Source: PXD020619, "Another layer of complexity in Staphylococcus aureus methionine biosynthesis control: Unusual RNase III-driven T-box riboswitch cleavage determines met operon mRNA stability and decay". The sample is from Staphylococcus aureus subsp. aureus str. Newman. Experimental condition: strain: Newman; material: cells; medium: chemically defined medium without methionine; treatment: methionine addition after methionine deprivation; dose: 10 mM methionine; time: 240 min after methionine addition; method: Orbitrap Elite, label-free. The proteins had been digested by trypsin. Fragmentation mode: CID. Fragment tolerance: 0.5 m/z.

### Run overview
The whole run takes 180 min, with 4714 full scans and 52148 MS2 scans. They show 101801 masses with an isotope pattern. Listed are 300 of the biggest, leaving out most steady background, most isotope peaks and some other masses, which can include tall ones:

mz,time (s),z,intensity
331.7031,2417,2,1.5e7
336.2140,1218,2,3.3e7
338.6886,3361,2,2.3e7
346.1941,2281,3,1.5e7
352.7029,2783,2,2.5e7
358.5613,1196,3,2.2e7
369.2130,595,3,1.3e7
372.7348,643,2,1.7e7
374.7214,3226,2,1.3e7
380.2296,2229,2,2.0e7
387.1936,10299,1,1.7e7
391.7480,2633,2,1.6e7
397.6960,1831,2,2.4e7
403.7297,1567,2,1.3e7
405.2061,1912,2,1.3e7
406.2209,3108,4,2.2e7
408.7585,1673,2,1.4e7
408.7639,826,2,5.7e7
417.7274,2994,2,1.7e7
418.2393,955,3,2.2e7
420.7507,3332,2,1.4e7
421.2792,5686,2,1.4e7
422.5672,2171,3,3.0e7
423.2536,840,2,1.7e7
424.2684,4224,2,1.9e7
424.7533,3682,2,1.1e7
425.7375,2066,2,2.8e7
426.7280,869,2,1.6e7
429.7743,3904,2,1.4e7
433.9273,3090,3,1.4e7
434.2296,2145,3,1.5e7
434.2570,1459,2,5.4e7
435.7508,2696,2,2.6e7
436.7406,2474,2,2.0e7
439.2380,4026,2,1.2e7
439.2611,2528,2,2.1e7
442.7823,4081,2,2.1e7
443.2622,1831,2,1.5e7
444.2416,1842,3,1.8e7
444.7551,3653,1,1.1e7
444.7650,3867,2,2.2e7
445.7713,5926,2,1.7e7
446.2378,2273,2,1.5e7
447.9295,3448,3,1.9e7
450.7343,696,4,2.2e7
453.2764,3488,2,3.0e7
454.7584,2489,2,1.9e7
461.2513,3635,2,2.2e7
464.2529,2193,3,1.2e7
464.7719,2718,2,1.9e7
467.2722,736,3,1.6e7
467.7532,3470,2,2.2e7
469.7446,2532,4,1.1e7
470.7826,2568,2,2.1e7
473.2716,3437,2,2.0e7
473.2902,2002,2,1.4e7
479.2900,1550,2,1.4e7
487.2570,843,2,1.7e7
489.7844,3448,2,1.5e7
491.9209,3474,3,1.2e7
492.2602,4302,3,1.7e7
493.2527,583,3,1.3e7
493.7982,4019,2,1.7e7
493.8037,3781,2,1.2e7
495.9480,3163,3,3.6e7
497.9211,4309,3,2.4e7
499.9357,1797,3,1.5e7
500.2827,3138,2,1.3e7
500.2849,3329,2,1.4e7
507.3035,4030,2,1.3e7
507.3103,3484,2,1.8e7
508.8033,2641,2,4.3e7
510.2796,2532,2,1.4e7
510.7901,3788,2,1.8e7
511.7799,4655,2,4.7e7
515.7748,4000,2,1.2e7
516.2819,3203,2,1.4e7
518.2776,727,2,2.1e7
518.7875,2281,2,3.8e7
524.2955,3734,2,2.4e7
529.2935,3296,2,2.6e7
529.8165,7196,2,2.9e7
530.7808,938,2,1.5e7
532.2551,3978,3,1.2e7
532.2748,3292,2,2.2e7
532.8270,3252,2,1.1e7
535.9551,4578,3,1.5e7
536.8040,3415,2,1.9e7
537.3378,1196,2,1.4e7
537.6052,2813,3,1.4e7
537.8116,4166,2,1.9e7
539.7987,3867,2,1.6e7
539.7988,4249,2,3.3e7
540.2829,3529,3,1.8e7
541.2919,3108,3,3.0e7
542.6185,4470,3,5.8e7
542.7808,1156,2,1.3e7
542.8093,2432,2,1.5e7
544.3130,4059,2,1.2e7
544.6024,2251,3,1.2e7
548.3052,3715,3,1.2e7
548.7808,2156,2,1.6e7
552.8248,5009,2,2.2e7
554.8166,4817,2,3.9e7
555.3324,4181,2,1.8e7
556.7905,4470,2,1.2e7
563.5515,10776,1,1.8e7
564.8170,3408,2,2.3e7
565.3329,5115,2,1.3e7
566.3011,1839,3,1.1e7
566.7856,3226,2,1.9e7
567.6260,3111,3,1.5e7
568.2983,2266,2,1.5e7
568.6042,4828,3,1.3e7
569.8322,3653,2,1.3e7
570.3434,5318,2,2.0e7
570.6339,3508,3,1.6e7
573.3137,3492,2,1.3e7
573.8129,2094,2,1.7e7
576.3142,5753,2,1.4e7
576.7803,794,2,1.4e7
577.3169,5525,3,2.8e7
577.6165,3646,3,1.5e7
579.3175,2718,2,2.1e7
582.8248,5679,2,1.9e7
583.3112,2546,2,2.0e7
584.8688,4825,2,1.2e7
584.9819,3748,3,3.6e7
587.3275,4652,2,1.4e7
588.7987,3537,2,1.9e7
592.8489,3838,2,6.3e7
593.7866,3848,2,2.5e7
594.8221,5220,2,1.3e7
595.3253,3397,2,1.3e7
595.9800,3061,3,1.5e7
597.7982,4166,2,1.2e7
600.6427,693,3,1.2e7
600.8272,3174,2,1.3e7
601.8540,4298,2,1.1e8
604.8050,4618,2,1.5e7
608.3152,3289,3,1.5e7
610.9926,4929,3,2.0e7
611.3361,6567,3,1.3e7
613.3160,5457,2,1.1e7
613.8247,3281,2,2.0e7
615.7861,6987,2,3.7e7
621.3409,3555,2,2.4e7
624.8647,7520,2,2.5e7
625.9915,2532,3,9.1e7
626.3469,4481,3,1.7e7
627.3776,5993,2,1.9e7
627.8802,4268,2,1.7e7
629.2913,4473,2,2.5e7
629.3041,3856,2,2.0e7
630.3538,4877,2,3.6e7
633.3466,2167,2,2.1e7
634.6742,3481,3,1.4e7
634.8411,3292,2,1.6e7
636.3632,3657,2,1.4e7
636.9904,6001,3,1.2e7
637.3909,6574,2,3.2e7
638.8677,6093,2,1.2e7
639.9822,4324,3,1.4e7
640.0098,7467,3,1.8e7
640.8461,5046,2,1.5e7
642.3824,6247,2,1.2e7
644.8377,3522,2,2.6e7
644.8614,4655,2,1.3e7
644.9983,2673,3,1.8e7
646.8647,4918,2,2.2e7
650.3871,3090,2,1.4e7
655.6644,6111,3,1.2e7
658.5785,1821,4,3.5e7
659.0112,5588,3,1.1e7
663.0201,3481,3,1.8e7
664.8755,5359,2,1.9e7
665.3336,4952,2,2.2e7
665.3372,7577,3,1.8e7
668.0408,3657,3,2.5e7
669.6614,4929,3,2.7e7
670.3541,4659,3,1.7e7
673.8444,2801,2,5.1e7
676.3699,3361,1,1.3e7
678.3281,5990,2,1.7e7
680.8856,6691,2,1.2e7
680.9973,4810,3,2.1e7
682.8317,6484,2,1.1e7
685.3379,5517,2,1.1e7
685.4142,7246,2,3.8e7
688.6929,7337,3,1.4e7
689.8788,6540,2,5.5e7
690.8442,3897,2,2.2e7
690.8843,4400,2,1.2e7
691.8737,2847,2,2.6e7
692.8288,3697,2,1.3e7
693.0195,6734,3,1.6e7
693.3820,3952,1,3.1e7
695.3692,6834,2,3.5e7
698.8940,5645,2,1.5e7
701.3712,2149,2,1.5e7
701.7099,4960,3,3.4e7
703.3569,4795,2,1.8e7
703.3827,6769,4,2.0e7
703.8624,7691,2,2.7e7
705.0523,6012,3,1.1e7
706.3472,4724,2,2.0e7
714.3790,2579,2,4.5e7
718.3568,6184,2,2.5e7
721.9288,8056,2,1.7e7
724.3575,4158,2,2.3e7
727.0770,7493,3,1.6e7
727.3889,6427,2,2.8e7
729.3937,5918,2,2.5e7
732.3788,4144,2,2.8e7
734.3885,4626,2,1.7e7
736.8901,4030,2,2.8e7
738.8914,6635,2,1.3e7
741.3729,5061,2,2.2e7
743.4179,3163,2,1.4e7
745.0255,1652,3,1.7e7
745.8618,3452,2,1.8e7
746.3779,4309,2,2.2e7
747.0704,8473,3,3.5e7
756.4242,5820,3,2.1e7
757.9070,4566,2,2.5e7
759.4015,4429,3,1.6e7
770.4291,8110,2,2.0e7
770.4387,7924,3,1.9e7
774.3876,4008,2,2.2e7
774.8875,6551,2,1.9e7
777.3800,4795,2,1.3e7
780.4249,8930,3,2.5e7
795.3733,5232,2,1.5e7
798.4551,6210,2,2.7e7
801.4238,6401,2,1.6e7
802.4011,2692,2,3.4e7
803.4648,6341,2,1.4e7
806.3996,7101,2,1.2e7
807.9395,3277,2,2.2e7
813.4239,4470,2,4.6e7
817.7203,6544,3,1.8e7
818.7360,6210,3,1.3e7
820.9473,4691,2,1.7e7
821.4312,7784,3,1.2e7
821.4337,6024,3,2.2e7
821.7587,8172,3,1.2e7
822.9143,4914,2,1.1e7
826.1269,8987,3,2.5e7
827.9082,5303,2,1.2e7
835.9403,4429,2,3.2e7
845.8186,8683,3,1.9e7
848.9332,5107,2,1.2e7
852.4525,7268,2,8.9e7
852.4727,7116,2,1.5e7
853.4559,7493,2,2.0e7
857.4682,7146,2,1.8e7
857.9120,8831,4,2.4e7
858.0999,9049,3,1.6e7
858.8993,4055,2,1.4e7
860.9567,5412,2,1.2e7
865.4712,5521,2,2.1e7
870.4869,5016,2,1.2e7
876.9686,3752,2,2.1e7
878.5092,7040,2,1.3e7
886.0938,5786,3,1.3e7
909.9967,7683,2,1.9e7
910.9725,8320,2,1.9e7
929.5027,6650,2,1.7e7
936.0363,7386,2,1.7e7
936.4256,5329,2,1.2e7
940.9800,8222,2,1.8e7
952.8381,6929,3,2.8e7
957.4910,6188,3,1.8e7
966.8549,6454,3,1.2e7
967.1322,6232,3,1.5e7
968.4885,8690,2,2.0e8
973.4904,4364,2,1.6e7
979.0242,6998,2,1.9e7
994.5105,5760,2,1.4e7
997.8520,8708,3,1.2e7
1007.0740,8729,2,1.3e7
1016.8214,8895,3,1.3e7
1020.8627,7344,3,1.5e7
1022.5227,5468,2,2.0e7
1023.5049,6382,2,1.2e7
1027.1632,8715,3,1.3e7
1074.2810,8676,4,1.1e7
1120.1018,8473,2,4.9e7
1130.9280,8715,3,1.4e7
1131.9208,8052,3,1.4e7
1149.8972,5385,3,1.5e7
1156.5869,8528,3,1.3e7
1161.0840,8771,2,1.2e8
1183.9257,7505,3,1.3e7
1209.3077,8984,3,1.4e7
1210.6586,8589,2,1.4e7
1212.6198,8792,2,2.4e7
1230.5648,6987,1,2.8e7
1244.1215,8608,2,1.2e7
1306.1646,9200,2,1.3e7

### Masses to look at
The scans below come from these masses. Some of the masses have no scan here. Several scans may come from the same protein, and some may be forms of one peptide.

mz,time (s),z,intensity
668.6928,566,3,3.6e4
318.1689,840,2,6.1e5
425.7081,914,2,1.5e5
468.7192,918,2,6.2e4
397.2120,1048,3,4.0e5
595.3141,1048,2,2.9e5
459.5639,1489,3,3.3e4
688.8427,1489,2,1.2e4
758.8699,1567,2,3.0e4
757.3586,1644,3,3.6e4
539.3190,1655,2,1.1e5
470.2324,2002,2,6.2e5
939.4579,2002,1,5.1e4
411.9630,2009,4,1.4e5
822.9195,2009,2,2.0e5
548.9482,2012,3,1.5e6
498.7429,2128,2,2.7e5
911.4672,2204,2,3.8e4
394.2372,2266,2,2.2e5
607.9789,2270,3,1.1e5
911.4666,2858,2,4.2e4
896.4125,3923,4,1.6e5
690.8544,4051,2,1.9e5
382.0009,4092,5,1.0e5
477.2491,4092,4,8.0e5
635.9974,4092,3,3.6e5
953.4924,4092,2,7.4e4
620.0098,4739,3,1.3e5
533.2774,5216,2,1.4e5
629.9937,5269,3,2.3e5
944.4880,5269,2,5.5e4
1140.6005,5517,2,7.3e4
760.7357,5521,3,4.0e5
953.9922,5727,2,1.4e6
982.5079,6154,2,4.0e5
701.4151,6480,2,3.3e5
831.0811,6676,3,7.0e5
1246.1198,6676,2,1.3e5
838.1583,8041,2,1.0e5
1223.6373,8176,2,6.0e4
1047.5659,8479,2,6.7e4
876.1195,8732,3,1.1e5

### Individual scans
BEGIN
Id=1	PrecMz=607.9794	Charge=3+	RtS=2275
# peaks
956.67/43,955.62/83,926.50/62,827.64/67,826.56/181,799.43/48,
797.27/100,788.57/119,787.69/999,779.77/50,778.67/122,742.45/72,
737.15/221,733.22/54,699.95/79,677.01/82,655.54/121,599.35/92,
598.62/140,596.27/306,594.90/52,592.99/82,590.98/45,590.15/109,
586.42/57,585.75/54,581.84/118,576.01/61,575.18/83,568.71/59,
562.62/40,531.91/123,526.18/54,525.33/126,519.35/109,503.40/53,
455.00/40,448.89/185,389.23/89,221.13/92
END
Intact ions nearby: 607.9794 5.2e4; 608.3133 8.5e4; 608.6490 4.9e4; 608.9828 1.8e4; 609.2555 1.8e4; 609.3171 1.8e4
Proposed sequence: TFTGPH[Carbamidomethyl]GGGGPGSGPVGVVK, very low
From: Probable glycine dehydrogenase (decarboxylating) subunit 2 (gcvPB, A6QH79), if the peptide is right
Ions assigned: 221.13 a(2) | 389.23 b(4)-18 | 448.89 y(10)^2 | 455.00 b(10)-18^2 | 503.40 b(11)-18^2 | 525.33 y(13)-18^2 or y(18)^3 | 531.91 b(12)-18^2 | 598.62 y(6) | 655.54 y(7) | 737.15 y(17)^2 | 742.45 y(8) | 778.67 y(18)-18^2 | 787.69 y(18)^2 | 799.43 y(9) | 926.50 b(10)

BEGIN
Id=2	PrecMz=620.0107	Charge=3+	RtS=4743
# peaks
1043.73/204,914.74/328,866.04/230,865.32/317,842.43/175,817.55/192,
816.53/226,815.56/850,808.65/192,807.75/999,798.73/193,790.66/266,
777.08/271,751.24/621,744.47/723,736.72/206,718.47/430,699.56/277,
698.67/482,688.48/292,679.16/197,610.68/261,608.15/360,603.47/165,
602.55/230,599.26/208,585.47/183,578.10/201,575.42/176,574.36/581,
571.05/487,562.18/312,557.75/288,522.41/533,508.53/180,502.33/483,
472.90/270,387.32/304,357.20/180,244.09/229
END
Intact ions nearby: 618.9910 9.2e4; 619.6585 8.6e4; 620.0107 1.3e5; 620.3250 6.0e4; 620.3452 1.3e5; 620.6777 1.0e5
Proposed sequence: KNKAEFPEVAELDLVR, fairly high
From: Probable glycine dehydrogenase (decarboxylating) subunit 2 (gcvPB, A6QH79)
Ions assigned: 387.32 y(3) | 472.90 b(8)^2 | 502.33 y(4) | 522.41 y(9)^2 or b(9)^2 | 557.75 b(10)^2 | 571.05 y(10)^2 | 679.16 b(12)^2 | 718.47 b(6) | 736.72 b(13)^2 | 744.47 y(6) | 815.56 y(7) | 816.53 y(7) iso1 | 842.43 b(15)^2 | 865.32 y(15)^2 | 914.74 y(8) | 1043.73 y(9) or b(9)

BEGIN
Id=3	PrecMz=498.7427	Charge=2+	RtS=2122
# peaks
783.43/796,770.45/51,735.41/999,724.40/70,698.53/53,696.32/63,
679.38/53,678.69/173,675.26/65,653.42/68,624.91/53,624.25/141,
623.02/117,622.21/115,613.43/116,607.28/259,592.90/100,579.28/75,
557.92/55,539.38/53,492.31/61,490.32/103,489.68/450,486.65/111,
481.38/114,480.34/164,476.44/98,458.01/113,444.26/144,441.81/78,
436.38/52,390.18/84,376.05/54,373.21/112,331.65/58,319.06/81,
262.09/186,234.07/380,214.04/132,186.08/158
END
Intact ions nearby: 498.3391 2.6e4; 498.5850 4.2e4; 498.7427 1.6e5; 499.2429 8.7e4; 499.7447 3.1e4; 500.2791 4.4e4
Proposed sequence: [Carbamidomethyl]-GFGAYAPEK, medium
From: Beta-ketoacyl-[acyl-carrier-protein] synthase III (fabH, A6QFJ3), if the peptide is right
Ions assigned: 234.07 a(2) | 262.09 b(2) | 319.06 b(3) | 373.21 y(3) | 390.18 b(4) | 441.81 y(8)^2 | 444.26 y(4) | 489.68 precursor-18^2 | 607.28 y(5) | 624.25 b(6) | 735.41 y(7)

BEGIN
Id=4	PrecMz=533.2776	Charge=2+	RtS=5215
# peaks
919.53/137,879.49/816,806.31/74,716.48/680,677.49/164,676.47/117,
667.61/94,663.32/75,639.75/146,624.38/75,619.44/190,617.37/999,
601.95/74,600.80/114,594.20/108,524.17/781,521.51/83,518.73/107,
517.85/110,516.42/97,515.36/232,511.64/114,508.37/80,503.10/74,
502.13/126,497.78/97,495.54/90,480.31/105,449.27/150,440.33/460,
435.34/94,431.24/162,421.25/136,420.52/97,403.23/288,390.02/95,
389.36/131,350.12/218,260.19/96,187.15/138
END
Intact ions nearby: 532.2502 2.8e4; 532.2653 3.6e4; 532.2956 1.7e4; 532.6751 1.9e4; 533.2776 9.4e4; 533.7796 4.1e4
Proposed sequence: ADYVDEILK, high
From: Phage anti-repressor protein (NWMN_0995, A0A0H3KC58)
Ions assigned: 187.15 b(2) | 260.19 y(2) | 350.12 b(3) | 421.25 a(4) | 431.24 b(4)-18 | 440.33 y(7)^2 | 449.27 b(4) | 497.78 y(8)^2 | 524.17 precursor-18^2 | 617.37 y(5) | 716.48 y(6) | 806.31 b(7) | 879.49 y(7) | 919.53 b(8)

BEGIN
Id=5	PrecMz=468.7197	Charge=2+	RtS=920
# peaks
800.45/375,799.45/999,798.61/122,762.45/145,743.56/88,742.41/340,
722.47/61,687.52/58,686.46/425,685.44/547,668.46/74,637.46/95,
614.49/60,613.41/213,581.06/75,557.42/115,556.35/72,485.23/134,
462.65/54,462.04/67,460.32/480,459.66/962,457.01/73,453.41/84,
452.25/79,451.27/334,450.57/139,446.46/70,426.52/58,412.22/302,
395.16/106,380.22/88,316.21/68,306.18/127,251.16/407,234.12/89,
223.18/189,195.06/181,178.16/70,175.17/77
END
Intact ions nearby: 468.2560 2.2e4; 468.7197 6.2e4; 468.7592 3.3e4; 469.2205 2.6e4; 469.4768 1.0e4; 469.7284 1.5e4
Proposed sequence: HGEQYFR, high
From: Shikimate kinase (aroK, A6QH82)
Ions assigned: 175.17 y(1) | 178.16 b(2)-17 | 195.06 b(2) | 306.18 b(3)-18 | 459.66 precursor-18^2 | 485.23 y(3) | 613.41 y(4) | 614.49 y(4) iso1 | 742.41 y(5) | 743.56 y(5) iso1 | 762.45 b(6) | 799.45 y(6) | 800.45 y(6) iso1

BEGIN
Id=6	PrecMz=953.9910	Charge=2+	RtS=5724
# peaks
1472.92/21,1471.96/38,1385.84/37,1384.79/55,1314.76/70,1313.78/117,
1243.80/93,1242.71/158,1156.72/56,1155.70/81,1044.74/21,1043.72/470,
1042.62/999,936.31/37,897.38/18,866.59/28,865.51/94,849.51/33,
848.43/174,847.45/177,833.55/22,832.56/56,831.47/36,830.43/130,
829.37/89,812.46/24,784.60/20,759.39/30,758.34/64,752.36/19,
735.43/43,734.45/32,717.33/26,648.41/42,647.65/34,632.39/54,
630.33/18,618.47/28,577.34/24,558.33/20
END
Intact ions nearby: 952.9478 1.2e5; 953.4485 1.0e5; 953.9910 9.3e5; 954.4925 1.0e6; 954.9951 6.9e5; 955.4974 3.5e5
Proposed sequence: YGNTSAASIPLSIDQELK, fairly high
From: Beta-ketoacyl-[acyl-carrier-protein] synthase III (fabH, A6QFJ3)
Ions assigned: 577.34 b(6)-17 | 632.39 y(5) | 734.45 b(8)-18 | 735.43 b(8)-17 | 752.36 b(8) | 832.56 y(7) | 833.55 y(7) iso1 | 847.45 b(9)-18 | 865.51 b(9) | 866.59 b(9) iso1 | 1042.62 y(9) | 1043.72 y(9) iso1 | 1155.70 y(10) | 1156.72 y(10) iso1 | 1242.71 y(11) | 1243.80 y(11) iso1 | 1313.78 y(12) | 1314.76 y(12) iso1 | 1384.79 y(13) | 1385.84 y(13) iso1 | 1471.96 y(14) | 1472.92 y(14) iso1

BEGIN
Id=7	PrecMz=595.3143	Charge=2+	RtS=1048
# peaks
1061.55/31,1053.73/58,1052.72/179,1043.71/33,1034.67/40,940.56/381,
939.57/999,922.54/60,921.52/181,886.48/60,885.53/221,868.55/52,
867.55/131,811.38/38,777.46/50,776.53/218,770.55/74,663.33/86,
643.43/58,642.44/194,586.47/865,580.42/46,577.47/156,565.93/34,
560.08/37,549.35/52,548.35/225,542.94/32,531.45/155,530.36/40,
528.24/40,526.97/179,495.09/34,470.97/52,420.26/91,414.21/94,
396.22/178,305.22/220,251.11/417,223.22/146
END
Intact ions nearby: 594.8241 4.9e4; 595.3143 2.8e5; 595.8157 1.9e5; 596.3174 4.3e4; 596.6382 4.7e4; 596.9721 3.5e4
Proposed sequence: HLYLDKDTGK, high
From: Beta-ketoacyl-[acyl-carrier-protein] synthase III (fabH, A6QFJ3)
Ions assigned: 223.22 a(2) | 251.11 b(2) | 305.22 y(3) | 396.22 b(3)-18 | 414.21 b(3) | 420.26 y(4) | 526.97 y(9)^2 | 530.36 y(5)-18 | 548.35 y(5) | 549.35 y(5) iso1 | 586.47 precursor-18^2 | 642.44 b(5) | 643.43 b(5) iso1 | 663.33 y(6) | 770.55 b(6) | 776.53 y(7) | 777.46 y(7) iso1 | 867.55 b(7)-18 | 885.53 b(7) | 886.48 b(7) iso1 | 921.52 y(8)-18 | 939.57 y(8) | 940.56 y(8) iso1 | 1034.67 y(9)-18 | 1043.71 b(9) | 1052.72 y(9) | 1053.73 y(9) iso1

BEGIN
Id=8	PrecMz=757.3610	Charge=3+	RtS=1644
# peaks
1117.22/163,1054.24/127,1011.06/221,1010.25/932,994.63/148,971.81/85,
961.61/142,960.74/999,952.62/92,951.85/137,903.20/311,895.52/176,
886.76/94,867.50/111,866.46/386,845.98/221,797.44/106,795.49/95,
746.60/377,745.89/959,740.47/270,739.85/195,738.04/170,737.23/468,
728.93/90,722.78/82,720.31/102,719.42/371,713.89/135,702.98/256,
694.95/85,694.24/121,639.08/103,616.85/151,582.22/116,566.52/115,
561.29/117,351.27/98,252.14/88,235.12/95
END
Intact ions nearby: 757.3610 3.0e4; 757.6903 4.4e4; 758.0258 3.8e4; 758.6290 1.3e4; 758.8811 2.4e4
Proposed sequence: NHVDSEDKLTHQFSASGQNR, fairly high
From: Phage anti-repressor protein (NWMN_0995, A0A0H3KC58)
Ions assigned: 235.12 b(2)-17 | 252.14 b(2) | 351.27 b(3) | 561.29 y(5) | 566.52 y(10)^2 | 616.85 y(11)^2 | 639.08 b(11)^2 | 702.98 b(12)^2 | 719.42 y(7) | 720.31 y(7) iso1 | 737.23 y(13)^2 | 797.44 b(7) | 866.46 y(8) | 867.50 y(8) iso1 | 903.20 y(16)^2 | 960.74 y(17)^2 | 994.63 y(9) | 1010.25 y(18)^2

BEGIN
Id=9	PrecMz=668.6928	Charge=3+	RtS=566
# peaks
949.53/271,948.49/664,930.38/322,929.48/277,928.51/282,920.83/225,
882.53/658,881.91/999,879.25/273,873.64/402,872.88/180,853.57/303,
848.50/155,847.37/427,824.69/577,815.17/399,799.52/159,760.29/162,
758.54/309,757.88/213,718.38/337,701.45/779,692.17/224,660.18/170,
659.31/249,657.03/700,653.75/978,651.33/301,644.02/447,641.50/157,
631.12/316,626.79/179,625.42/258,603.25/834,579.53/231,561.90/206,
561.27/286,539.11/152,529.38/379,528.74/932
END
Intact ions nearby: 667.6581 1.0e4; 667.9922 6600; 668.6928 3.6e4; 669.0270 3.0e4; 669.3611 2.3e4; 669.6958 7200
Proposed sequence: SVTVKSNERGEVN[Deamidated]IDDLK, medium
From: Probable glycine dehydrogenase (decarboxylating) subunit 2 (gcvPB, A6QH79), if the peptide is right
Ions assigned: 603.25 y(5) | 644.02 b(12)^2 | 701.45 b(13)^2 | 718.38 y(6) | 757.88 b(14)^2 | 872.88 b(16)^2 | 928.51 y(8)-18

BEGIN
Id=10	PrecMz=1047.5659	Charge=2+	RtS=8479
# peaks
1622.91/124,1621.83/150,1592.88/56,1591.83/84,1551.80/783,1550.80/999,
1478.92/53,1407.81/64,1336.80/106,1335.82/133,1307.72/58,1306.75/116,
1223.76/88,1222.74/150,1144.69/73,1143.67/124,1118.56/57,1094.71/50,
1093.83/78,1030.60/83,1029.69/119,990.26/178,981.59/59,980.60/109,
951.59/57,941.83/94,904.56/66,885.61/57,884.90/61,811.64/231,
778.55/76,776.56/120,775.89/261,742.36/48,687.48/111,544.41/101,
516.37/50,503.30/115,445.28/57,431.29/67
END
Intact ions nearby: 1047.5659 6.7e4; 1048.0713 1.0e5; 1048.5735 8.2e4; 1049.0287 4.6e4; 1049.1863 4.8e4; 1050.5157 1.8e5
Proposed sequence: VLLFAPFYNDQVALDIQK, high
From: Uncharacterized protein (NWMN_2030, A0A0H3KI05)
Ions assigned: 445.28 a(4) | 503.30 y(4) | 516.37 a(5) | 544.41 b(5) | 687.48 y(6) | 775.89 y(13)^2 | 811.64 y(14)^2 | 884.90 y(15)^2 | 941.83 y(16)^2 | 951.59 b(8) | 1029.69 y(9) | 1030.60 y(9) iso1 | 1143.67 y(10) | 1144.69 y(10) iso1 | 1306.75 y(11) | 1307.72 y(11) iso1 | 1407.81 b(12) | 1478.92 b(13) | 1550.80 y(13) | 1551.80 y(13) iso1 | 1591.83 b(14) | 1592.88 b(14) iso1 | 1621.83 y(14) | 1622.91 y(14) iso1

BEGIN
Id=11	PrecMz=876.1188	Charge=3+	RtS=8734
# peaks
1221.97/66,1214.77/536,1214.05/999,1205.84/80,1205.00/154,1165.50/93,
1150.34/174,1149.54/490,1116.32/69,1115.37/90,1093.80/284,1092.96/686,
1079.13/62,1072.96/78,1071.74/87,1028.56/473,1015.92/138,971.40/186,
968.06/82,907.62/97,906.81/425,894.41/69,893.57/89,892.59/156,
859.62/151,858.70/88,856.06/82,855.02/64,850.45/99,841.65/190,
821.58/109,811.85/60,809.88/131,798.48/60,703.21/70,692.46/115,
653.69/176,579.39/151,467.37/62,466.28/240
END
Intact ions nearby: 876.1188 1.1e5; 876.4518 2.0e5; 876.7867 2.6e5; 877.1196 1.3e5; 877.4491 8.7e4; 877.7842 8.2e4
Proposed sequence: TVEIENEPYFVGKDIAEILGYAR, high
From: Phage anti-repressor protein (NWMN_0995, A0A0H3KC58)
Ions assigned: 466.28 y(4) | 467.37 y(4) iso1 | 579.39 y(5) | 653.69 y(12)^2 | 692.46 y(6) | 703.21 y(13)^2 | 798.48 b(7)-17 | 821.58 y(7) | 892.59 y(8) | 893.57 y(8) iso1 | 906.81 y(16)^2 | 968.06 b(17)^2 | 971.40 y(17)^2 | 1092.96 y(19)^2 | 1149.54 y(20)^2 | 1214.05 y(21)^2

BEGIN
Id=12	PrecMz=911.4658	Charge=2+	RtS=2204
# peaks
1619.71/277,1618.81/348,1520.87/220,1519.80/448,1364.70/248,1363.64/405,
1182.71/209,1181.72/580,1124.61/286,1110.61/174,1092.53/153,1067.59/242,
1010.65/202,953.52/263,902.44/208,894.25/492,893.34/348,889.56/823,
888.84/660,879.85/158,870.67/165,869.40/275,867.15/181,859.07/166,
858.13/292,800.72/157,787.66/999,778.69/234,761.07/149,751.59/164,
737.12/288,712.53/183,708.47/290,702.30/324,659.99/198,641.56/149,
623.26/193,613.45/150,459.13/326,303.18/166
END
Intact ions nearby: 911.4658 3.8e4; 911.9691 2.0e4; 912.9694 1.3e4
Proposed sequence: unassigned

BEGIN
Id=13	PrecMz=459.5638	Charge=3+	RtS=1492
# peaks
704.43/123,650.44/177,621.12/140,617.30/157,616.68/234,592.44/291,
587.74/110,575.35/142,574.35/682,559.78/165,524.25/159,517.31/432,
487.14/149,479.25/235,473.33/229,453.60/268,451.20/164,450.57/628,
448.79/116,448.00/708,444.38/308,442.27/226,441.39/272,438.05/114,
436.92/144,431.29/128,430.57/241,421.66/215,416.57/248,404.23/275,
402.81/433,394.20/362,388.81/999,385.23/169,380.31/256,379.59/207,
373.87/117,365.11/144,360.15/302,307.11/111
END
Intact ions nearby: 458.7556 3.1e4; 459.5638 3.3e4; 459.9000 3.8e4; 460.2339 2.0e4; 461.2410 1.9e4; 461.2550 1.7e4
Proposed sequence: SDGREDTVLQTR, high
From: Phage anti-repressor protein (NWMN_0995, A0A0H3KC58)
Ions assigned: 404.23 y(3) | 517.31 y(4) | 616.68 y(5)

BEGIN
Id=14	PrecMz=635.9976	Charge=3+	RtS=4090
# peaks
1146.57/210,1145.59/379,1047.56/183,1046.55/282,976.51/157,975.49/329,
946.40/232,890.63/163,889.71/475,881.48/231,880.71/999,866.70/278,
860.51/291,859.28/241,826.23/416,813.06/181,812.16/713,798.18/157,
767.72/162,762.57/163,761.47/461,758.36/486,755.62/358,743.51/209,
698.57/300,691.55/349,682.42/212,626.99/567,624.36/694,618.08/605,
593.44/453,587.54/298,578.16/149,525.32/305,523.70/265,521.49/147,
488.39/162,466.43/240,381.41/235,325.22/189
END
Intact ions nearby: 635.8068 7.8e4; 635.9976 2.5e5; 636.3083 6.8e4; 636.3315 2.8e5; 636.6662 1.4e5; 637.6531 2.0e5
Proposed sequence: VRPGDMGFDAVHLNLHK, high
From: Probable glycine dehydrogenase (decarboxylating) subunit 2 (gcvPB, A6QH79)
Ions assigned: 325.22 a(3) | 381.41 y(6)^2 | 466.43 y(8)^2 | 488.39 b(9)^2 | 523.70 b(10)^2 or y(9)^2 | 525.32 b(5) | 587.54 b(16)^3 | 624.36 y(5) | 682.42 y(12)-18^2 | 691.55 y(12)^2 | 698.57 b(13)^2 | 743.51 y(6)-18 | 755.62 b(14)^2 | 761.47 y(6) | 762.57 y(6) iso1 | 812.16 b(15)^2 | 826.23 y(15)^2 | 860.51 y(7) | 880.71 b(16)^2 | 975.49 b(9) | 976.51 b(9) iso1 | 1046.55 b(10) or y(9) | 1145.59 b(11) | 1146.57 b(11) iso1

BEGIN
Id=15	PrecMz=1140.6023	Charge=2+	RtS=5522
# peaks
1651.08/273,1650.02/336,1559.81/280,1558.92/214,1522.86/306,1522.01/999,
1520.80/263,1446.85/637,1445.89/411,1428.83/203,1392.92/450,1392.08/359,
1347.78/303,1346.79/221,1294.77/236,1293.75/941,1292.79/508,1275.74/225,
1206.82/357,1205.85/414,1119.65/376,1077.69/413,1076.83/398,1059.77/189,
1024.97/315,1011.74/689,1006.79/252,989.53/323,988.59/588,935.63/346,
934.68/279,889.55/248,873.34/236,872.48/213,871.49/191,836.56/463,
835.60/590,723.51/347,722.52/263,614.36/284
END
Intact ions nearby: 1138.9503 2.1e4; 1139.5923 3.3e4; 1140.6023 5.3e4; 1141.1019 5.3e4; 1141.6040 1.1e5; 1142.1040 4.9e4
Proposed sequence: TMGATGLKEVSEAAVLNANYIK, high
From: Probable glycine dehydrogenase (decarboxylating) subunit 2 (gcvPB, A6QH79)
Ions assigned: 614.36 b(7)-18 | 722.52 y(6) | 723.51 b(15)^2 | 835.60 y(7) | 871.49 b(9)-18 | 872.48 b(9)-17 | 889.55 b(9) | 934.68 y(8) | 988.59 b(10) | 989.53 b(10) iso1 | 1024.97 y(20)^2 | 1059.77 y(10)-17 | 1076.83 y(10) | 1205.85 y(11) | 1206.82 y(11) iso1 | 1275.74 b(13) | 1292.79 y(12) | 1346.79 b(14) | 1392.08 y(13) | 1428.83 b(15)-17 | 1445.89 b(15) | 1520.80 y(14) | 1558.92 b(16)

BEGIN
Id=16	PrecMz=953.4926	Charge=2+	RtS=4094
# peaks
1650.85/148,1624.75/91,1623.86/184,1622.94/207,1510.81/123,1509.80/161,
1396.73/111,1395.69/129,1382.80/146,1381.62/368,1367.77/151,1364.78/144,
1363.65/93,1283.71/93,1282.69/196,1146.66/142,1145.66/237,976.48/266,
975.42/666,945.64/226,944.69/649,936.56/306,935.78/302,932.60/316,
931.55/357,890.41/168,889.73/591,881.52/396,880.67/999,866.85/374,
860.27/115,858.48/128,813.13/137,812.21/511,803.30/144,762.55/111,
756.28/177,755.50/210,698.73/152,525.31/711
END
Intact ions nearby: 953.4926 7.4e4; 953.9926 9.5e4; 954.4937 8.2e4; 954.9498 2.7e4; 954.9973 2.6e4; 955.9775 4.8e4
The same neutral mass as scan 14, at another charge and at about the same time. Recurring here: that scan's b(5), b(9), b(11), b(13)^2, b(14)^2, b(15)^2 and b(16)^2.
Proposed sequence: VRPGDMGFDAVHLNLHK, high
From: Probable glycine dehydrogenase (decarboxylating) subunit 2 (gcvPB, A6QH79)
Ions assigned: 525.31 b(5) | 698.73 b(13)^2 | 755.50 b(14)^2 | 812.21 b(15)^2 | 860.27 b(8) or y(7) | 880.67 b(16)^2 | 931.55 y(8) | 944.69 precursor-18^2 | 975.42 b(9) | 976.48 b(9) iso1 | 1145.66 b(11) | 1146.66 b(11) iso1 | 1282.69 b(12) | 1283.71 b(12) iso1 | 1363.65 y(12)-18 | 1364.78 y(12)-17 | 1367.77 a(13) | 1381.62 y(12) | 1382.80 y(12) iso1 | 1395.69 b(13) | 1396.73 b(13) iso1 | 1509.80 b(14) | 1510.81 b(14) iso1 | 1622.94 b(15) | 1623.86 b(15) iso1 | 1650.85 y(15)

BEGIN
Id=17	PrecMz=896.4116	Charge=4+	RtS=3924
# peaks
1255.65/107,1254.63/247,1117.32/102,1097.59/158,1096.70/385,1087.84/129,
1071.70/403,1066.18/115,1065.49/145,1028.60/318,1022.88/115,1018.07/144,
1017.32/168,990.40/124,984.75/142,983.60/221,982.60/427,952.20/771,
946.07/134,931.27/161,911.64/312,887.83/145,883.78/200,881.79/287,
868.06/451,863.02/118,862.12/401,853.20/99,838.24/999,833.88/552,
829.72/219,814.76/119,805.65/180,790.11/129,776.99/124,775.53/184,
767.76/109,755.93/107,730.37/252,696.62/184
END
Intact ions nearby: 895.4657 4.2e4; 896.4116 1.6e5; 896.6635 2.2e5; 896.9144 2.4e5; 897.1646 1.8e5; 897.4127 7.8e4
Proposed sequence: AYHENN[Deamidated]GEGHRDEVIVPDSAHGTNPASASFAGFK, medium; else AYHEN[Deamidated]NGEGHRDEVIVPDSAHGTNPASASFAGFK, very low
The doubt is over which residue is modified.
From: Probable glycine dehydrogenase (decarboxylating) subunit 2 (gcvPB, A6QH79), if the peptide is right
Ions assigned under the best match: 696.62 y(14)^2 | 730.37 b(6) | 755.93 b(13)^2 | 775.53 y(16)^2 | 805.65 b(14)^2 | 862.12 b(15)^2 | 868.06 b(24)^3 | 881.79 y(18)^2 | 911.64 b(16)^2 | 931.27 y(19)^2 | 952.20 y(28)^3 | 982.60 y(10) | 983.60 y(10) iso1 | 990.40 y(29)^3 | 1096.70 y(11) or b(20)^2 | 1254.63 y(13) | 1255.65 y(13) iso1

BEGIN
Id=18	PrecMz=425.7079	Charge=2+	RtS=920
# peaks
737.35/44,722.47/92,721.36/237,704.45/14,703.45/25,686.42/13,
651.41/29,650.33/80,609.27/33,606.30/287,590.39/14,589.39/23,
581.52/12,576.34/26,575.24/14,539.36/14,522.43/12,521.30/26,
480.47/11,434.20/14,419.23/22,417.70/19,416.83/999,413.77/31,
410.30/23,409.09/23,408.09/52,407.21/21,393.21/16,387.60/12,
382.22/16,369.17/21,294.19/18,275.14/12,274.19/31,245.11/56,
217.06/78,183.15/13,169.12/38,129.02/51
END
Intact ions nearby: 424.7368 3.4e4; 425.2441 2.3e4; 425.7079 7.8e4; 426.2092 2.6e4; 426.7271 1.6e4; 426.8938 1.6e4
Proposed sequence: IMGDASTR, high
From: Beta-ketoacyl-[acyl-carrier-protein] synthase III (fabH, A6QFJ3)
Ions assigned: 217.06 a(2) | 245.11 b(2) | 274.19 a(3) | 369.17 y(7)^2 | 416.83 precursor-18^2 | 589.39 y(6)-17 | 606.30 y(6) | 737.35 y(7)

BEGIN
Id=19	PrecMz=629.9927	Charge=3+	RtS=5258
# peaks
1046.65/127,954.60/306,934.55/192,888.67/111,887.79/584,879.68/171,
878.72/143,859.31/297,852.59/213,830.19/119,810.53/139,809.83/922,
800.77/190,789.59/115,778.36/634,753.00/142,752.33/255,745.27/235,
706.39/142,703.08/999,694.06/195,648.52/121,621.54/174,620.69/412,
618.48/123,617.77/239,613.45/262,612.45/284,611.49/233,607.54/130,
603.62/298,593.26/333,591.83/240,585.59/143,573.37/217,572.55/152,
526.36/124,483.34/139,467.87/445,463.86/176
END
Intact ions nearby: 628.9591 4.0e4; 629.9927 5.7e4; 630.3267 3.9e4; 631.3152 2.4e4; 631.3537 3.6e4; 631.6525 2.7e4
Proposed sequence: IANYIHELPMISETTR, fairly high
From: Uncharacterized protein (NWMN_0671, A0A0H3KBG1)
Ions assigned: 467.87 y(8)^2 | 526.36 b(9)^2 | 591.83 b(10)^2 | 593.26 y(5) | 648.52 b(11)^2 or y(11)-18^2 | 706.39 y(6) | 852.59 y(14)^2 | 887.79 y(15)^2 | 934.55 y(8) | 954.60 b(8)

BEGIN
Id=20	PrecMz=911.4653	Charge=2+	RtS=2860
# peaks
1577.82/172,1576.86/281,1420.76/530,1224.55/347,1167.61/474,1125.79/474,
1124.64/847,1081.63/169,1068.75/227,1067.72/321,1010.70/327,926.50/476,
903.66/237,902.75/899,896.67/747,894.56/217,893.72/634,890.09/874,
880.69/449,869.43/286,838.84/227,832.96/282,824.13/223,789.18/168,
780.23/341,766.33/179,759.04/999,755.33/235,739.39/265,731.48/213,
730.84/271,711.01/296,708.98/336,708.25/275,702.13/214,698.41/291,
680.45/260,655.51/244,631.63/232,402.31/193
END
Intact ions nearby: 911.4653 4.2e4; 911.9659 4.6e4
Proposed sequence: [Carbamidomethyl]-TFTGPHGGGGPGSGPVGVVK, medium
From: Probable glycine dehydrogenase (decarboxylating) subunit 2 (gcvPB, A6QH79), if the peptide is right
Ions assigned: 402.31 y(4) | 631.63 y(15)^2 | 655.51 y(7) | 698.41 b(6) | 711.01 b(16)^2 | 739.39 b(17)^2 | 755.33 b(7) | 759.04 y(18)^2 | 789.18 b(18)^2 | 869.43 b(9) | 896.67 y(10) | 902.75 precursor-18^2 | 926.50 b(10) | 1010.70 y(12) | 1067.72 y(13) | 1068.75 y(13) iso1 | 1124.64 y(14) | 1125.79 y(14) iso1 | 1167.61 b(13) | 1224.55 b(14) | 1420.76 b(16) | 1576.86 b(18) | 1577.82 b(18) iso1

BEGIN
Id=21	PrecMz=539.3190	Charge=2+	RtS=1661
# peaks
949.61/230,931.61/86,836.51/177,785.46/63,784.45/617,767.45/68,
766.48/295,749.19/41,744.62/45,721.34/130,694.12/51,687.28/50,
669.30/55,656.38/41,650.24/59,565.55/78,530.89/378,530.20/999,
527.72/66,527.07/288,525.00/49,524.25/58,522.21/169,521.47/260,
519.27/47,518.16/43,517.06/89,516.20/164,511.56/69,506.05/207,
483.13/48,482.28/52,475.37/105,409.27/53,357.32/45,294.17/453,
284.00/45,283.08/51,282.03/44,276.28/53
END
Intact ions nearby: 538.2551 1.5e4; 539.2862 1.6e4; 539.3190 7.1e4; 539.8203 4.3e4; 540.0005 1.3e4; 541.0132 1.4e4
Proposed sequence: KLDAIKDFK, high
From: Uncharacterized protein (NWMN_2030, A0A0H3KI05)
Ions assigned: 276.28 y(2)-18 | 294.17 y(2) | 357.32 b(3) | 409.27 y(3) | 475.37 y(8)^2 | 519.27 y(4)-18 | 524.25 b(5)-17 | 530.20 precursor-18^2 | 650.24 y(5) | 669.30 b(6) | 721.34 y(6) | 766.48 b(7)-18 | 784.45 b(7) | 785.46 b(7) iso1 | 836.51 y(7) | 931.61 b(8) | 949.61 y(8)

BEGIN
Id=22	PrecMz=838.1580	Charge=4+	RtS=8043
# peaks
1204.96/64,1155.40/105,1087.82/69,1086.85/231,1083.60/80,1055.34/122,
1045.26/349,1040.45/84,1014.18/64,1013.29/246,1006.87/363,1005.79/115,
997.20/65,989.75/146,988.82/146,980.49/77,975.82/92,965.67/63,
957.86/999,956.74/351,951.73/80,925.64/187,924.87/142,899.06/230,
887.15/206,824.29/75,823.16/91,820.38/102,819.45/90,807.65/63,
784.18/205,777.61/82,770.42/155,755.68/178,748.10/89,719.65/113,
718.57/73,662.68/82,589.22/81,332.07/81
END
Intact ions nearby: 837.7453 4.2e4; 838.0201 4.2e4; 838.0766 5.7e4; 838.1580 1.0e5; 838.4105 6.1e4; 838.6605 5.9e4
Proposed sequence: TDDFPDHLVHFIDLSTPRPIVYTEDYDK selected as M+1, high
From: Uncharacterized protein (NWMN_2030, A0A0H3KI05)
Ions assigned: 332.07 b(3) | 589.22 b(10)^2 | 662.68 b(11)^2 | 719.65 b(12)^2 | 770.42 y(6) | 887.15 y(22)^3 | 899.06 y(15)^2 | 956.74 y(16)^2 | 957.86 y(24)^3 | 975.82 b(17)^2 or b(25)^3 | 1006.87 y(25)^3 | 1013.29 y(17)^2 | 1040.45 b(9) | 1045.26 y(26)^3 or b(18)-18^2 | 1086.85 y(18)^2 | 1155.40 y(19)^2 | 1204.96 y(20)^2

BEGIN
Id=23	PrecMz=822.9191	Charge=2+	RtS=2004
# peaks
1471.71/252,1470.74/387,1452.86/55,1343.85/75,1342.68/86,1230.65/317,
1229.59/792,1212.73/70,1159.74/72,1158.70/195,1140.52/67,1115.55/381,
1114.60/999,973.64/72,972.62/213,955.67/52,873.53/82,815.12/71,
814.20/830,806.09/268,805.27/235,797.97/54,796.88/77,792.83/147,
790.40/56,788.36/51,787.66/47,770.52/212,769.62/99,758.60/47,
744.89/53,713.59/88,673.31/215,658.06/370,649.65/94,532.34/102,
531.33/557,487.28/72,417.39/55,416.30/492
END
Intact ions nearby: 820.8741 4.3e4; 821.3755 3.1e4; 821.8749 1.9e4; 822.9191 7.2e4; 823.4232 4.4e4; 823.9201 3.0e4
Proposed sequence: SNERGEVNIDDLKR, high
From: Probable glycine dehydrogenase (decarboxylating) subunit 2 (gcvPB, A6QH79)
Ions assigned: 416.30 y(3) | 417.39 y(3) iso1 | 487.28 b(4) | 531.33 y(4) | 532.34 y(4) iso1 | 658.06 y(11)^2 | 673.31 b(6) | 713.59 y(12)-18^2 | 770.52 y(13)-18^2 | 814.20 precursor-18^2 | 873.53 y(7) | 955.67 y(8)-17 | 972.62 y(8) | 973.64 y(8) iso1 | 1114.60 b(10) | 1115.55 b(10) iso1 | 1140.52 y(10)-18 | 1158.70 y(10) | 1159.74 y(10) iso1 | 1229.59 b(11) | 1230.65 b(11) iso1 | 1342.68 b(12) | 1343.85 b(12) iso1 | 1452.86 b(13)-18 | 1470.74 b(13) | 1471.71 b(13) iso1

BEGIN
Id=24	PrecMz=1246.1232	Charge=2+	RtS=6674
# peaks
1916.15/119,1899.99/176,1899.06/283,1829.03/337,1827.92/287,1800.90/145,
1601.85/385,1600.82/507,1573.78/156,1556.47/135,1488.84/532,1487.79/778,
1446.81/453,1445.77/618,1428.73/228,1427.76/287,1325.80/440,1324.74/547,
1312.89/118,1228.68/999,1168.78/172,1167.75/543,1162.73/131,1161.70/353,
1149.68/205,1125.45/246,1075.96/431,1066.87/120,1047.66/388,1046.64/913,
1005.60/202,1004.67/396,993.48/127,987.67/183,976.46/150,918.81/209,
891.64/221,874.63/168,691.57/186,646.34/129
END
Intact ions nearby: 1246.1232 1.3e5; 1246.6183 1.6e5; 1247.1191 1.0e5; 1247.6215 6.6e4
Proposed sequence: EIVHNAGGLLYYDGANLNAIMDK, high
From: Probable glycine dehydrogenase (decarboxylating) subunit 2 (gcvPB, A6QH79)
Ions assigned: 646.34 b(6)-18 | 691.57 y(6) | 874.63 b(9)-17 | 891.64 b(9) | 987.67 b(10)-17 | 1004.67 b(10) | 1005.60 b(10) iso1 | 1046.64 y(10) | 1047.66 y(10) iso1 | 1066.87 y(20)-18^2 | 1075.96 y(20)^2 | 1125.45 y(21)^2 | 1149.68 b(11)-18 | 1161.70 y(11) | 1162.73 y(11) iso1 | 1167.75 b(11) | 1168.78 b(11) iso1 | 1312.89 b(12)-18 | 1324.74 y(12) | 1325.80 y(12) iso1 | 1427.76 b(13)-18 | 1428.73 b(13)-18 iso1 | 1445.77 b(13) | 1446.81 b(13) iso1 | 1487.79 y(13) | 1488.84 y(13) iso1 | 1573.78 b(15) | 1600.82 y(14) | 1601.85 y(14) iso1 | 1800.90 b(17) | 1827.92 y(17) | 1829.03 y(17) iso1 | 1899.06 y(18) | 1899.99 y(18) iso1

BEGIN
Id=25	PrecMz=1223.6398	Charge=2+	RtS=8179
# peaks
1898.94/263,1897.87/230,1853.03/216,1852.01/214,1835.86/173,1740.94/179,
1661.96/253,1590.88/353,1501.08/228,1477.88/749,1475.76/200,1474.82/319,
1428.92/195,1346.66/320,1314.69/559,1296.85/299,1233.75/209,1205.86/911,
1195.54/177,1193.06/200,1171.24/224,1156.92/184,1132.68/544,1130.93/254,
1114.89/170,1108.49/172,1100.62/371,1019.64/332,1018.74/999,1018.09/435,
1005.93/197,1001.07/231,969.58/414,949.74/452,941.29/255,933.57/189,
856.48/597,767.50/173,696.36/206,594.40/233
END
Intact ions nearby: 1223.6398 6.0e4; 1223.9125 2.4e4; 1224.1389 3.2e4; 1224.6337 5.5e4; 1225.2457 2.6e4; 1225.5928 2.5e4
Proposed sequence: [Carbamidomethyl]-VVNENTAAIMLTNPNTLGIFEK, very low
From: Probable glycine dehydrogenase (decarboxylating) subunit 2 (gcvPB, A6QH79), if the peptide is right
Ions assigned: 696.36 b(6)-18 | 767.50 b(7)-18 | 856.48 b(8) | 969.58 b(9) | 1018.74 y(9) | 1019.64 y(9) iso1 | 1100.62 b(10) | 1132.68 y(10) | 1233.75 y(11) | 1296.85 b(12)-18 | 1314.69 b(12) | 1346.66 y(12) | 1428.92 b(13) | 1477.88 y(13) | 1590.88 y(14) | 1661.96 y(15) | 1740.94 b(16)

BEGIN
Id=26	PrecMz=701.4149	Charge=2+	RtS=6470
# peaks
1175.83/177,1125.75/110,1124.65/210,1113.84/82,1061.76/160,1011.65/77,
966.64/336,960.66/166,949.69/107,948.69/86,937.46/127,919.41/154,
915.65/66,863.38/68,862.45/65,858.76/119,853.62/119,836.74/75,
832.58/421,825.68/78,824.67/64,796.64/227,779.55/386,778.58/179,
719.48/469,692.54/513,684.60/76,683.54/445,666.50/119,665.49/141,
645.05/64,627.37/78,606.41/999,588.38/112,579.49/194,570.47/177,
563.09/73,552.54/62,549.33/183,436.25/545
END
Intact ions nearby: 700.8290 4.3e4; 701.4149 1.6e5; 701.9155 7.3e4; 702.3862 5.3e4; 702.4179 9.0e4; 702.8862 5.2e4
Proposed sequence: ILNTQLIGIFNR, high
From: Uncharacterized protein (NWMN_2030, A0A0H3KI05)
Ions assigned: 436.25 y(3) | 549.33 y(4) | 552.54 b(5)-18 | 570.47 b(5) | 579.49 y(10)-18^2 | 588.38 y(5)-18 or y(10)^2 | 606.41 y(5) | 645.05 y(11)^2 | 665.49 b(6)-18 | 683.54 b(6) | 684.60 b(6) iso1 | 692.54 precursor-18^2 | 719.48 y(6) | 778.58 b(7)-18 | 779.55 b(7)-17 | 796.64 b(7) | 825.68 a(8) | 832.58 y(7) | 853.62 b(8) | 948.69 b(9)-18 | 949.69 b(9)-17 | 960.66 y(8) | 966.64 b(9) | 1061.76 y(9) | 1113.84 b(10) | 1175.83 y(10)

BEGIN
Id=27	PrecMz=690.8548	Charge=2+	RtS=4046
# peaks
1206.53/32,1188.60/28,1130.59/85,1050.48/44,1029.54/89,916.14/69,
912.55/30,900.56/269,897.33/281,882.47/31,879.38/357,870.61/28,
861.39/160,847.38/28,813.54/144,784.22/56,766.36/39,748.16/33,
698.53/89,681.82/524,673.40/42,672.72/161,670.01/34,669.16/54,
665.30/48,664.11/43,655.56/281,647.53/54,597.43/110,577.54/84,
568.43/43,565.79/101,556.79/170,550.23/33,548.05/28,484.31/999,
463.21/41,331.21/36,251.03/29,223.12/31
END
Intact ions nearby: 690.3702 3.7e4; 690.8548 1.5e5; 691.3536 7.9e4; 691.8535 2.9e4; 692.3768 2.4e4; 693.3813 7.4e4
Proposed sequence: SYTESDTIPIVR, high
From: Phage anti-repressor protein (NWMN_0995, A0A0H3KC58)
Ions assigned: 223.12 a(2) | 251.03 b(2) | 463.21 b(4)-18 | 484.31 y(4) | 550.23 b(5)-18 | 556.79 y(10)-18^2 | 565.79 y(10)^2 | 568.43 b(5) | 597.43 y(5) | 647.53 y(11)^2 | 665.30 b(6)-18 | 681.82 precursor-18^2 | 698.53 y(6) | 766.36 b(7)-18 | 784.22 b(7) | 813.54 y(7) | 879.38 b(8)-18 | 882.47 y(8)-18 | 897.33 b(8) | 900.56 y(8) | 1029.54 y(9) | 1130.59 y(10) | 1188.60 b(11)-18 | 1206.53 b(11)

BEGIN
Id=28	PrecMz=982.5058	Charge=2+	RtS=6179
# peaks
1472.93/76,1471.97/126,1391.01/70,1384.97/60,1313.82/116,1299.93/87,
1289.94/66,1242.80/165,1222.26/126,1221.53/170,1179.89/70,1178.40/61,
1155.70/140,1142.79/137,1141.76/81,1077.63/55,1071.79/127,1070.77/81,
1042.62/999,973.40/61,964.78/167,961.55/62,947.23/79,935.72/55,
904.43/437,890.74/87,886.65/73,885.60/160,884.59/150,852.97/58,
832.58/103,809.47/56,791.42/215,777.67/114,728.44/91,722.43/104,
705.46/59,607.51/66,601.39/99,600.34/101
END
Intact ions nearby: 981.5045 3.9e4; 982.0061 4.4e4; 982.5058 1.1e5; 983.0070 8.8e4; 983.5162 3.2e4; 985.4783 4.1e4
Proposed sequence: [Carbamidomethyl]-YGNTSAASIPLSIDQELK, very low
From: Beta-ketoacyl-[acyl-carrier-protein] synthase III (fabH, A6QFJ3), if the peptide is right
Ions assigned: 705.46 b(7)-17 | 722.43 b(7) | 728.44 y(6)-17 | 791.42 b(8)-18 | 809.47 b(8) | 832.58 y(7) | 904.43 b(9)-18 | 1042.62 y(9) | 1155.70 y(10) | 1242.80 y(11) | 1313.82 y(12) | 1384.97 y(13) | 1471.97 y(14) | 1472.93 y(14) iso1

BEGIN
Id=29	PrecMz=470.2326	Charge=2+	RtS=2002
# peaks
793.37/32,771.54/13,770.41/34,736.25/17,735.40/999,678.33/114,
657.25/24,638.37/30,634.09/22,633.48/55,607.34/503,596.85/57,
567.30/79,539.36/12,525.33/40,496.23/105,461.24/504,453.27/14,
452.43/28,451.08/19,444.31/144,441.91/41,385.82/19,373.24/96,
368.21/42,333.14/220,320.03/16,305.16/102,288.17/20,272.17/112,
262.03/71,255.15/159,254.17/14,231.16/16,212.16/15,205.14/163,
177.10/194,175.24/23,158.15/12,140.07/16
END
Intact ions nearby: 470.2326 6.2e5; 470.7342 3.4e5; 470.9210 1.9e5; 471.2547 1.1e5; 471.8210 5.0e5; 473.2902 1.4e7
Proposed sequence: GFGAYAPEK, high
From: Beta-ketoacyl-[acyl-carrier-protein] synthase III (fabH, A6QFJ3)
Ions assigned: 177.10 a(2) | 205.14 b(2) | 262.03 b(3) | 305.16 a(4) | 333.14 b(4) | 368.21 y(7)^2 | 373.24 y(3) | 441.91 y(8)^2 | 444.31 y(4) | 461.24 precursor-18^2 | 496.23 b(5) | 567.30 b(6) | 607.34 y(5) | 678.33 y(6) | 735.40 y(7) | 736.25 y(7) iso1 | 793.37 b(8)

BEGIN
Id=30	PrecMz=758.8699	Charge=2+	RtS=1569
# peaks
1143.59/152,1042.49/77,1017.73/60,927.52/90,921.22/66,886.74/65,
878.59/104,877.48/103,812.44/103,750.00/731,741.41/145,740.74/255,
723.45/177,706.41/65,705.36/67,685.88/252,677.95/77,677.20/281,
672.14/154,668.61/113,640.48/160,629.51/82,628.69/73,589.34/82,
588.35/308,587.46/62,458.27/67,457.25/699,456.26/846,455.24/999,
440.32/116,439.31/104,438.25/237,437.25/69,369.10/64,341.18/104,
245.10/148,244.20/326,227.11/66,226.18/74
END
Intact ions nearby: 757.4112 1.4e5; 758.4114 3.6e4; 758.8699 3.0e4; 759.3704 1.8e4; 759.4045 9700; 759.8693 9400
Proposed sequence: YPITDDGDKDHIK, high
From: Uncharacterized protein (NWMN_0671, A0A0H3KBG1)
Ions assigned: 455.24 y(8)-18^2 | 640.48 y(5) | 668.61 y(12)-18^2 | 685.88 b(12)^2 | 705.36 b(6) | 750.00 precursor-18^2 | 812.44 y(7) | 877.48 b(8) | 927.52 y(8) | 1042.49 y(9) | 1143.59 y(10)

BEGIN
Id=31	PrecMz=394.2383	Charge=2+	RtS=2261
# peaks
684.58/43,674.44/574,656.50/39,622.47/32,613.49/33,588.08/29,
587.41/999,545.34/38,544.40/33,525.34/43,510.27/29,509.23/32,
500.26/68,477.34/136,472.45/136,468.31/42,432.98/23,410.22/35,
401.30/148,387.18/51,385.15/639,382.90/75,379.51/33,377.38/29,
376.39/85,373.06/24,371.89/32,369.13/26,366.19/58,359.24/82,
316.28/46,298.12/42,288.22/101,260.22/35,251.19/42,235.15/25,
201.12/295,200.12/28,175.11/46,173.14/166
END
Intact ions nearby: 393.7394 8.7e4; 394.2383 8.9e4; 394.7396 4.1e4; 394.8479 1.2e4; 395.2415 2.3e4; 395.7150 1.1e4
Proposed sequence: ISDALIR, high
From: Uncharacterized protein (NWMN_0671, A0A0H3KBG1)
Ions assigned: 173.14 a(2) | 175.11 y(1) | 201.12 b(2) | 288.22 y(2) | 298.12 b(3)-18 | 316.28 b(3) | 359.24 a(4) | 369.13 b(4)-18 | 385.15 precursor-18^2 | 387.18 b(4) | 401.30 y(3) | 472.45 y(4) | 500.26 b(5) | 587.41 y(5) | 613.49 b(6) | 674.44 y(6)

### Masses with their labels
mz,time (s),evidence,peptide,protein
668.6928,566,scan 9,SVTVKSNERGEVN[Deamidated]IDDLK (uncertain),"gcvPB, if the peptide is right"
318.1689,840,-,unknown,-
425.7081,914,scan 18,IMGDASTR,fabH
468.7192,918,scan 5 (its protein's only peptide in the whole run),HGEQYFR,aroK (rests on one peptide)
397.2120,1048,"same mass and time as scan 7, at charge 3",HLYLDKDTGK,fabH
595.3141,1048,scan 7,HLYLDKDTGK,fabH
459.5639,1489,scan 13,SDGREDTVLQTR,Phage anti-repressor protein (A0A0H3KC58)
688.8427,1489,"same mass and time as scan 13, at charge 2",SDGREDTVLQTR,Phage anti-repressor protein (A0A0H3KC58)
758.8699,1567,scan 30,YPITDDGDKDHIK,Uncharacterized protein (A0A0H3KBG1)
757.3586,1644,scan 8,NHVDSEDKLTHQFSASGQNR,Phage anti-repressor protein (A0A0H3KC58)
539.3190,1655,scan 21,KLDAIKDFK,Uncharacterized protein (A0A0H3KI05)
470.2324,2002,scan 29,GFGAYAPEK,fabH
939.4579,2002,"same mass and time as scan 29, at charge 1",GFGAYAPEK,fabH
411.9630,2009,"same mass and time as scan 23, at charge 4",SNERGEVNIDDLKR,gcvPB
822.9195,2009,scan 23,SNERGEVNIDDLKR,gcvPB
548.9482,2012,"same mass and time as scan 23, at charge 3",SNERGEVNIDDLKR,gcvPB
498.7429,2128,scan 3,[Carbamidomethyl]-GFGAYAPEK (uncertain),"fabH, if the peptide is right"
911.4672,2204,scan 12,unknown,-
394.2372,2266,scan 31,ISDALIR,Uncharacterized protein (A0A0H3KBG1)
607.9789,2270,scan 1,TFTGPH[Carbamidomethyl]GGGGPGSGPVGVVK (only a guess),"gcvPB, if the peptide is right"
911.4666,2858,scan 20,[Carbamidomethyl]-TFTGPHGGGGPGSGPVGVVK (uncertain),"gcvPB, if the peptide is right"
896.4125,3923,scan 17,AYHENN[Deamidated]GEGHRDEVIVPDSAHGTNPASASFAGFK (uncertain),"gcvPB, if the peptide is right"
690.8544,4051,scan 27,SYTESDTIPIVR,Phage anti-repressor protein (A0A0H3KC58)
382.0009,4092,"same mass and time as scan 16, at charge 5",VRPGDMGFDAVHLNLHK,gcvPB
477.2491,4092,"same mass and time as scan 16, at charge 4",VRPGDMGFDAVHLNLHK,gcvPB
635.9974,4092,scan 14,VRPGDMGFDAVHLNLHK,gcvPB
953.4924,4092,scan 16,VRPGDMGFDAVHLNLHK,gcvPB
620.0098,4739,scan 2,KNKAEFPEVAELDLVR,gcvPB
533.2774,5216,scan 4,ADYVDEILK,Phage anti-repressor protein (A0A0H3KC58)
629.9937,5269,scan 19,IANYIHELPMISETTR,Uncharacterized protein (A0A0H3KBG1)
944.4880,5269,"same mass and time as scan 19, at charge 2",IANYIHELPMISETTR,Uncharacterized protein (A0A0H3KBG1)
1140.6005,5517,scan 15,TMGATGLKEVSEAAVLNANYIK,gcvPB
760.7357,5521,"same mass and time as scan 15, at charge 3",TMGATGLKEVSEAAVLNANYIK,gcvPB
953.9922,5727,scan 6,YGNTSAASIPLSIDQELK,fabH
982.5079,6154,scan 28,[Carbamidomethyl]-YGNTSAASIPLSIDQELK (only a guess),"fabH, if the peptide is right"
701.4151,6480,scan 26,ILNTQLIGIFNR,Uncharacterized protein (A0A0H3KI05)
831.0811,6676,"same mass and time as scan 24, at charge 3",EIVHNAGGLLYYDGANLNAIMDK,gcvPB
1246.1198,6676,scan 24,EIVHNAGGLLYYDGANLNAIMDK,gcvPB
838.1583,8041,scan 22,TDDFPDHLVHFIDLSTPRPIVYTEDYDK selected as M+1,Uncharacterized protein (A0A0H3KI05)
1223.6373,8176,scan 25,[Carbamidomethyl]-VVNENTAAIMLTNPNTLGIFEK (only a guess),"gcvPB, if the peptide is right"
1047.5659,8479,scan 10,VLLFAPFYNDQVALDIQK,Uncharacterized protein (A0A0H3KI05)
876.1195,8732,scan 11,TVEIENEPYFVGKDIAEILGYAR,Phage anti-repressor protein (A0A0H3KC58)

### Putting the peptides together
- Scans 2, 14, 15, 16, 23 and 24: 5 peptides of Probable glycine dehydrogenase (decarboxylating) subunit 2 (gcvPB, A6QH79). These scans cover residues 43-58, 192-205, 234-273 and 343-364 of its 490 residues. Scans 1, 9, 17, 20 and 25 may belong here too.
- Scans 4, 8, 11, 13 and 27: 5 peptides of Phage anti-repressor protein (NWMN_0995, A0A0H3KC58). These scans cover residues 16-38, 45-64, 159-167 and 215-238 of its 262 residues.
- Scans 6, 7, 18 and 29: 4 peptides of Beta-ketoacyl-[acyl-carrier-protein] synthase III (fabH, A6QFJ3). These scans cover residues 7-15, 189-198, 213-220 and 266-283 of its 313 residues. Scans 3 and 28 may belong here too.
- Scans 10, 21, 22 and 26: 4 peptides of Uncharacterized protein (NWMN_2030, A0A0H3KI05). These scans cover residues 4-15, 67-75, 83-100 and 117-144 of its 173 residues.
- Scans 19, 30 and 31: 3 peptides of Uncharacterized protein (NWMN_0671, A0A0H3KBG1). These scans cover residues 252-264 and 284-306 of its 449 residues.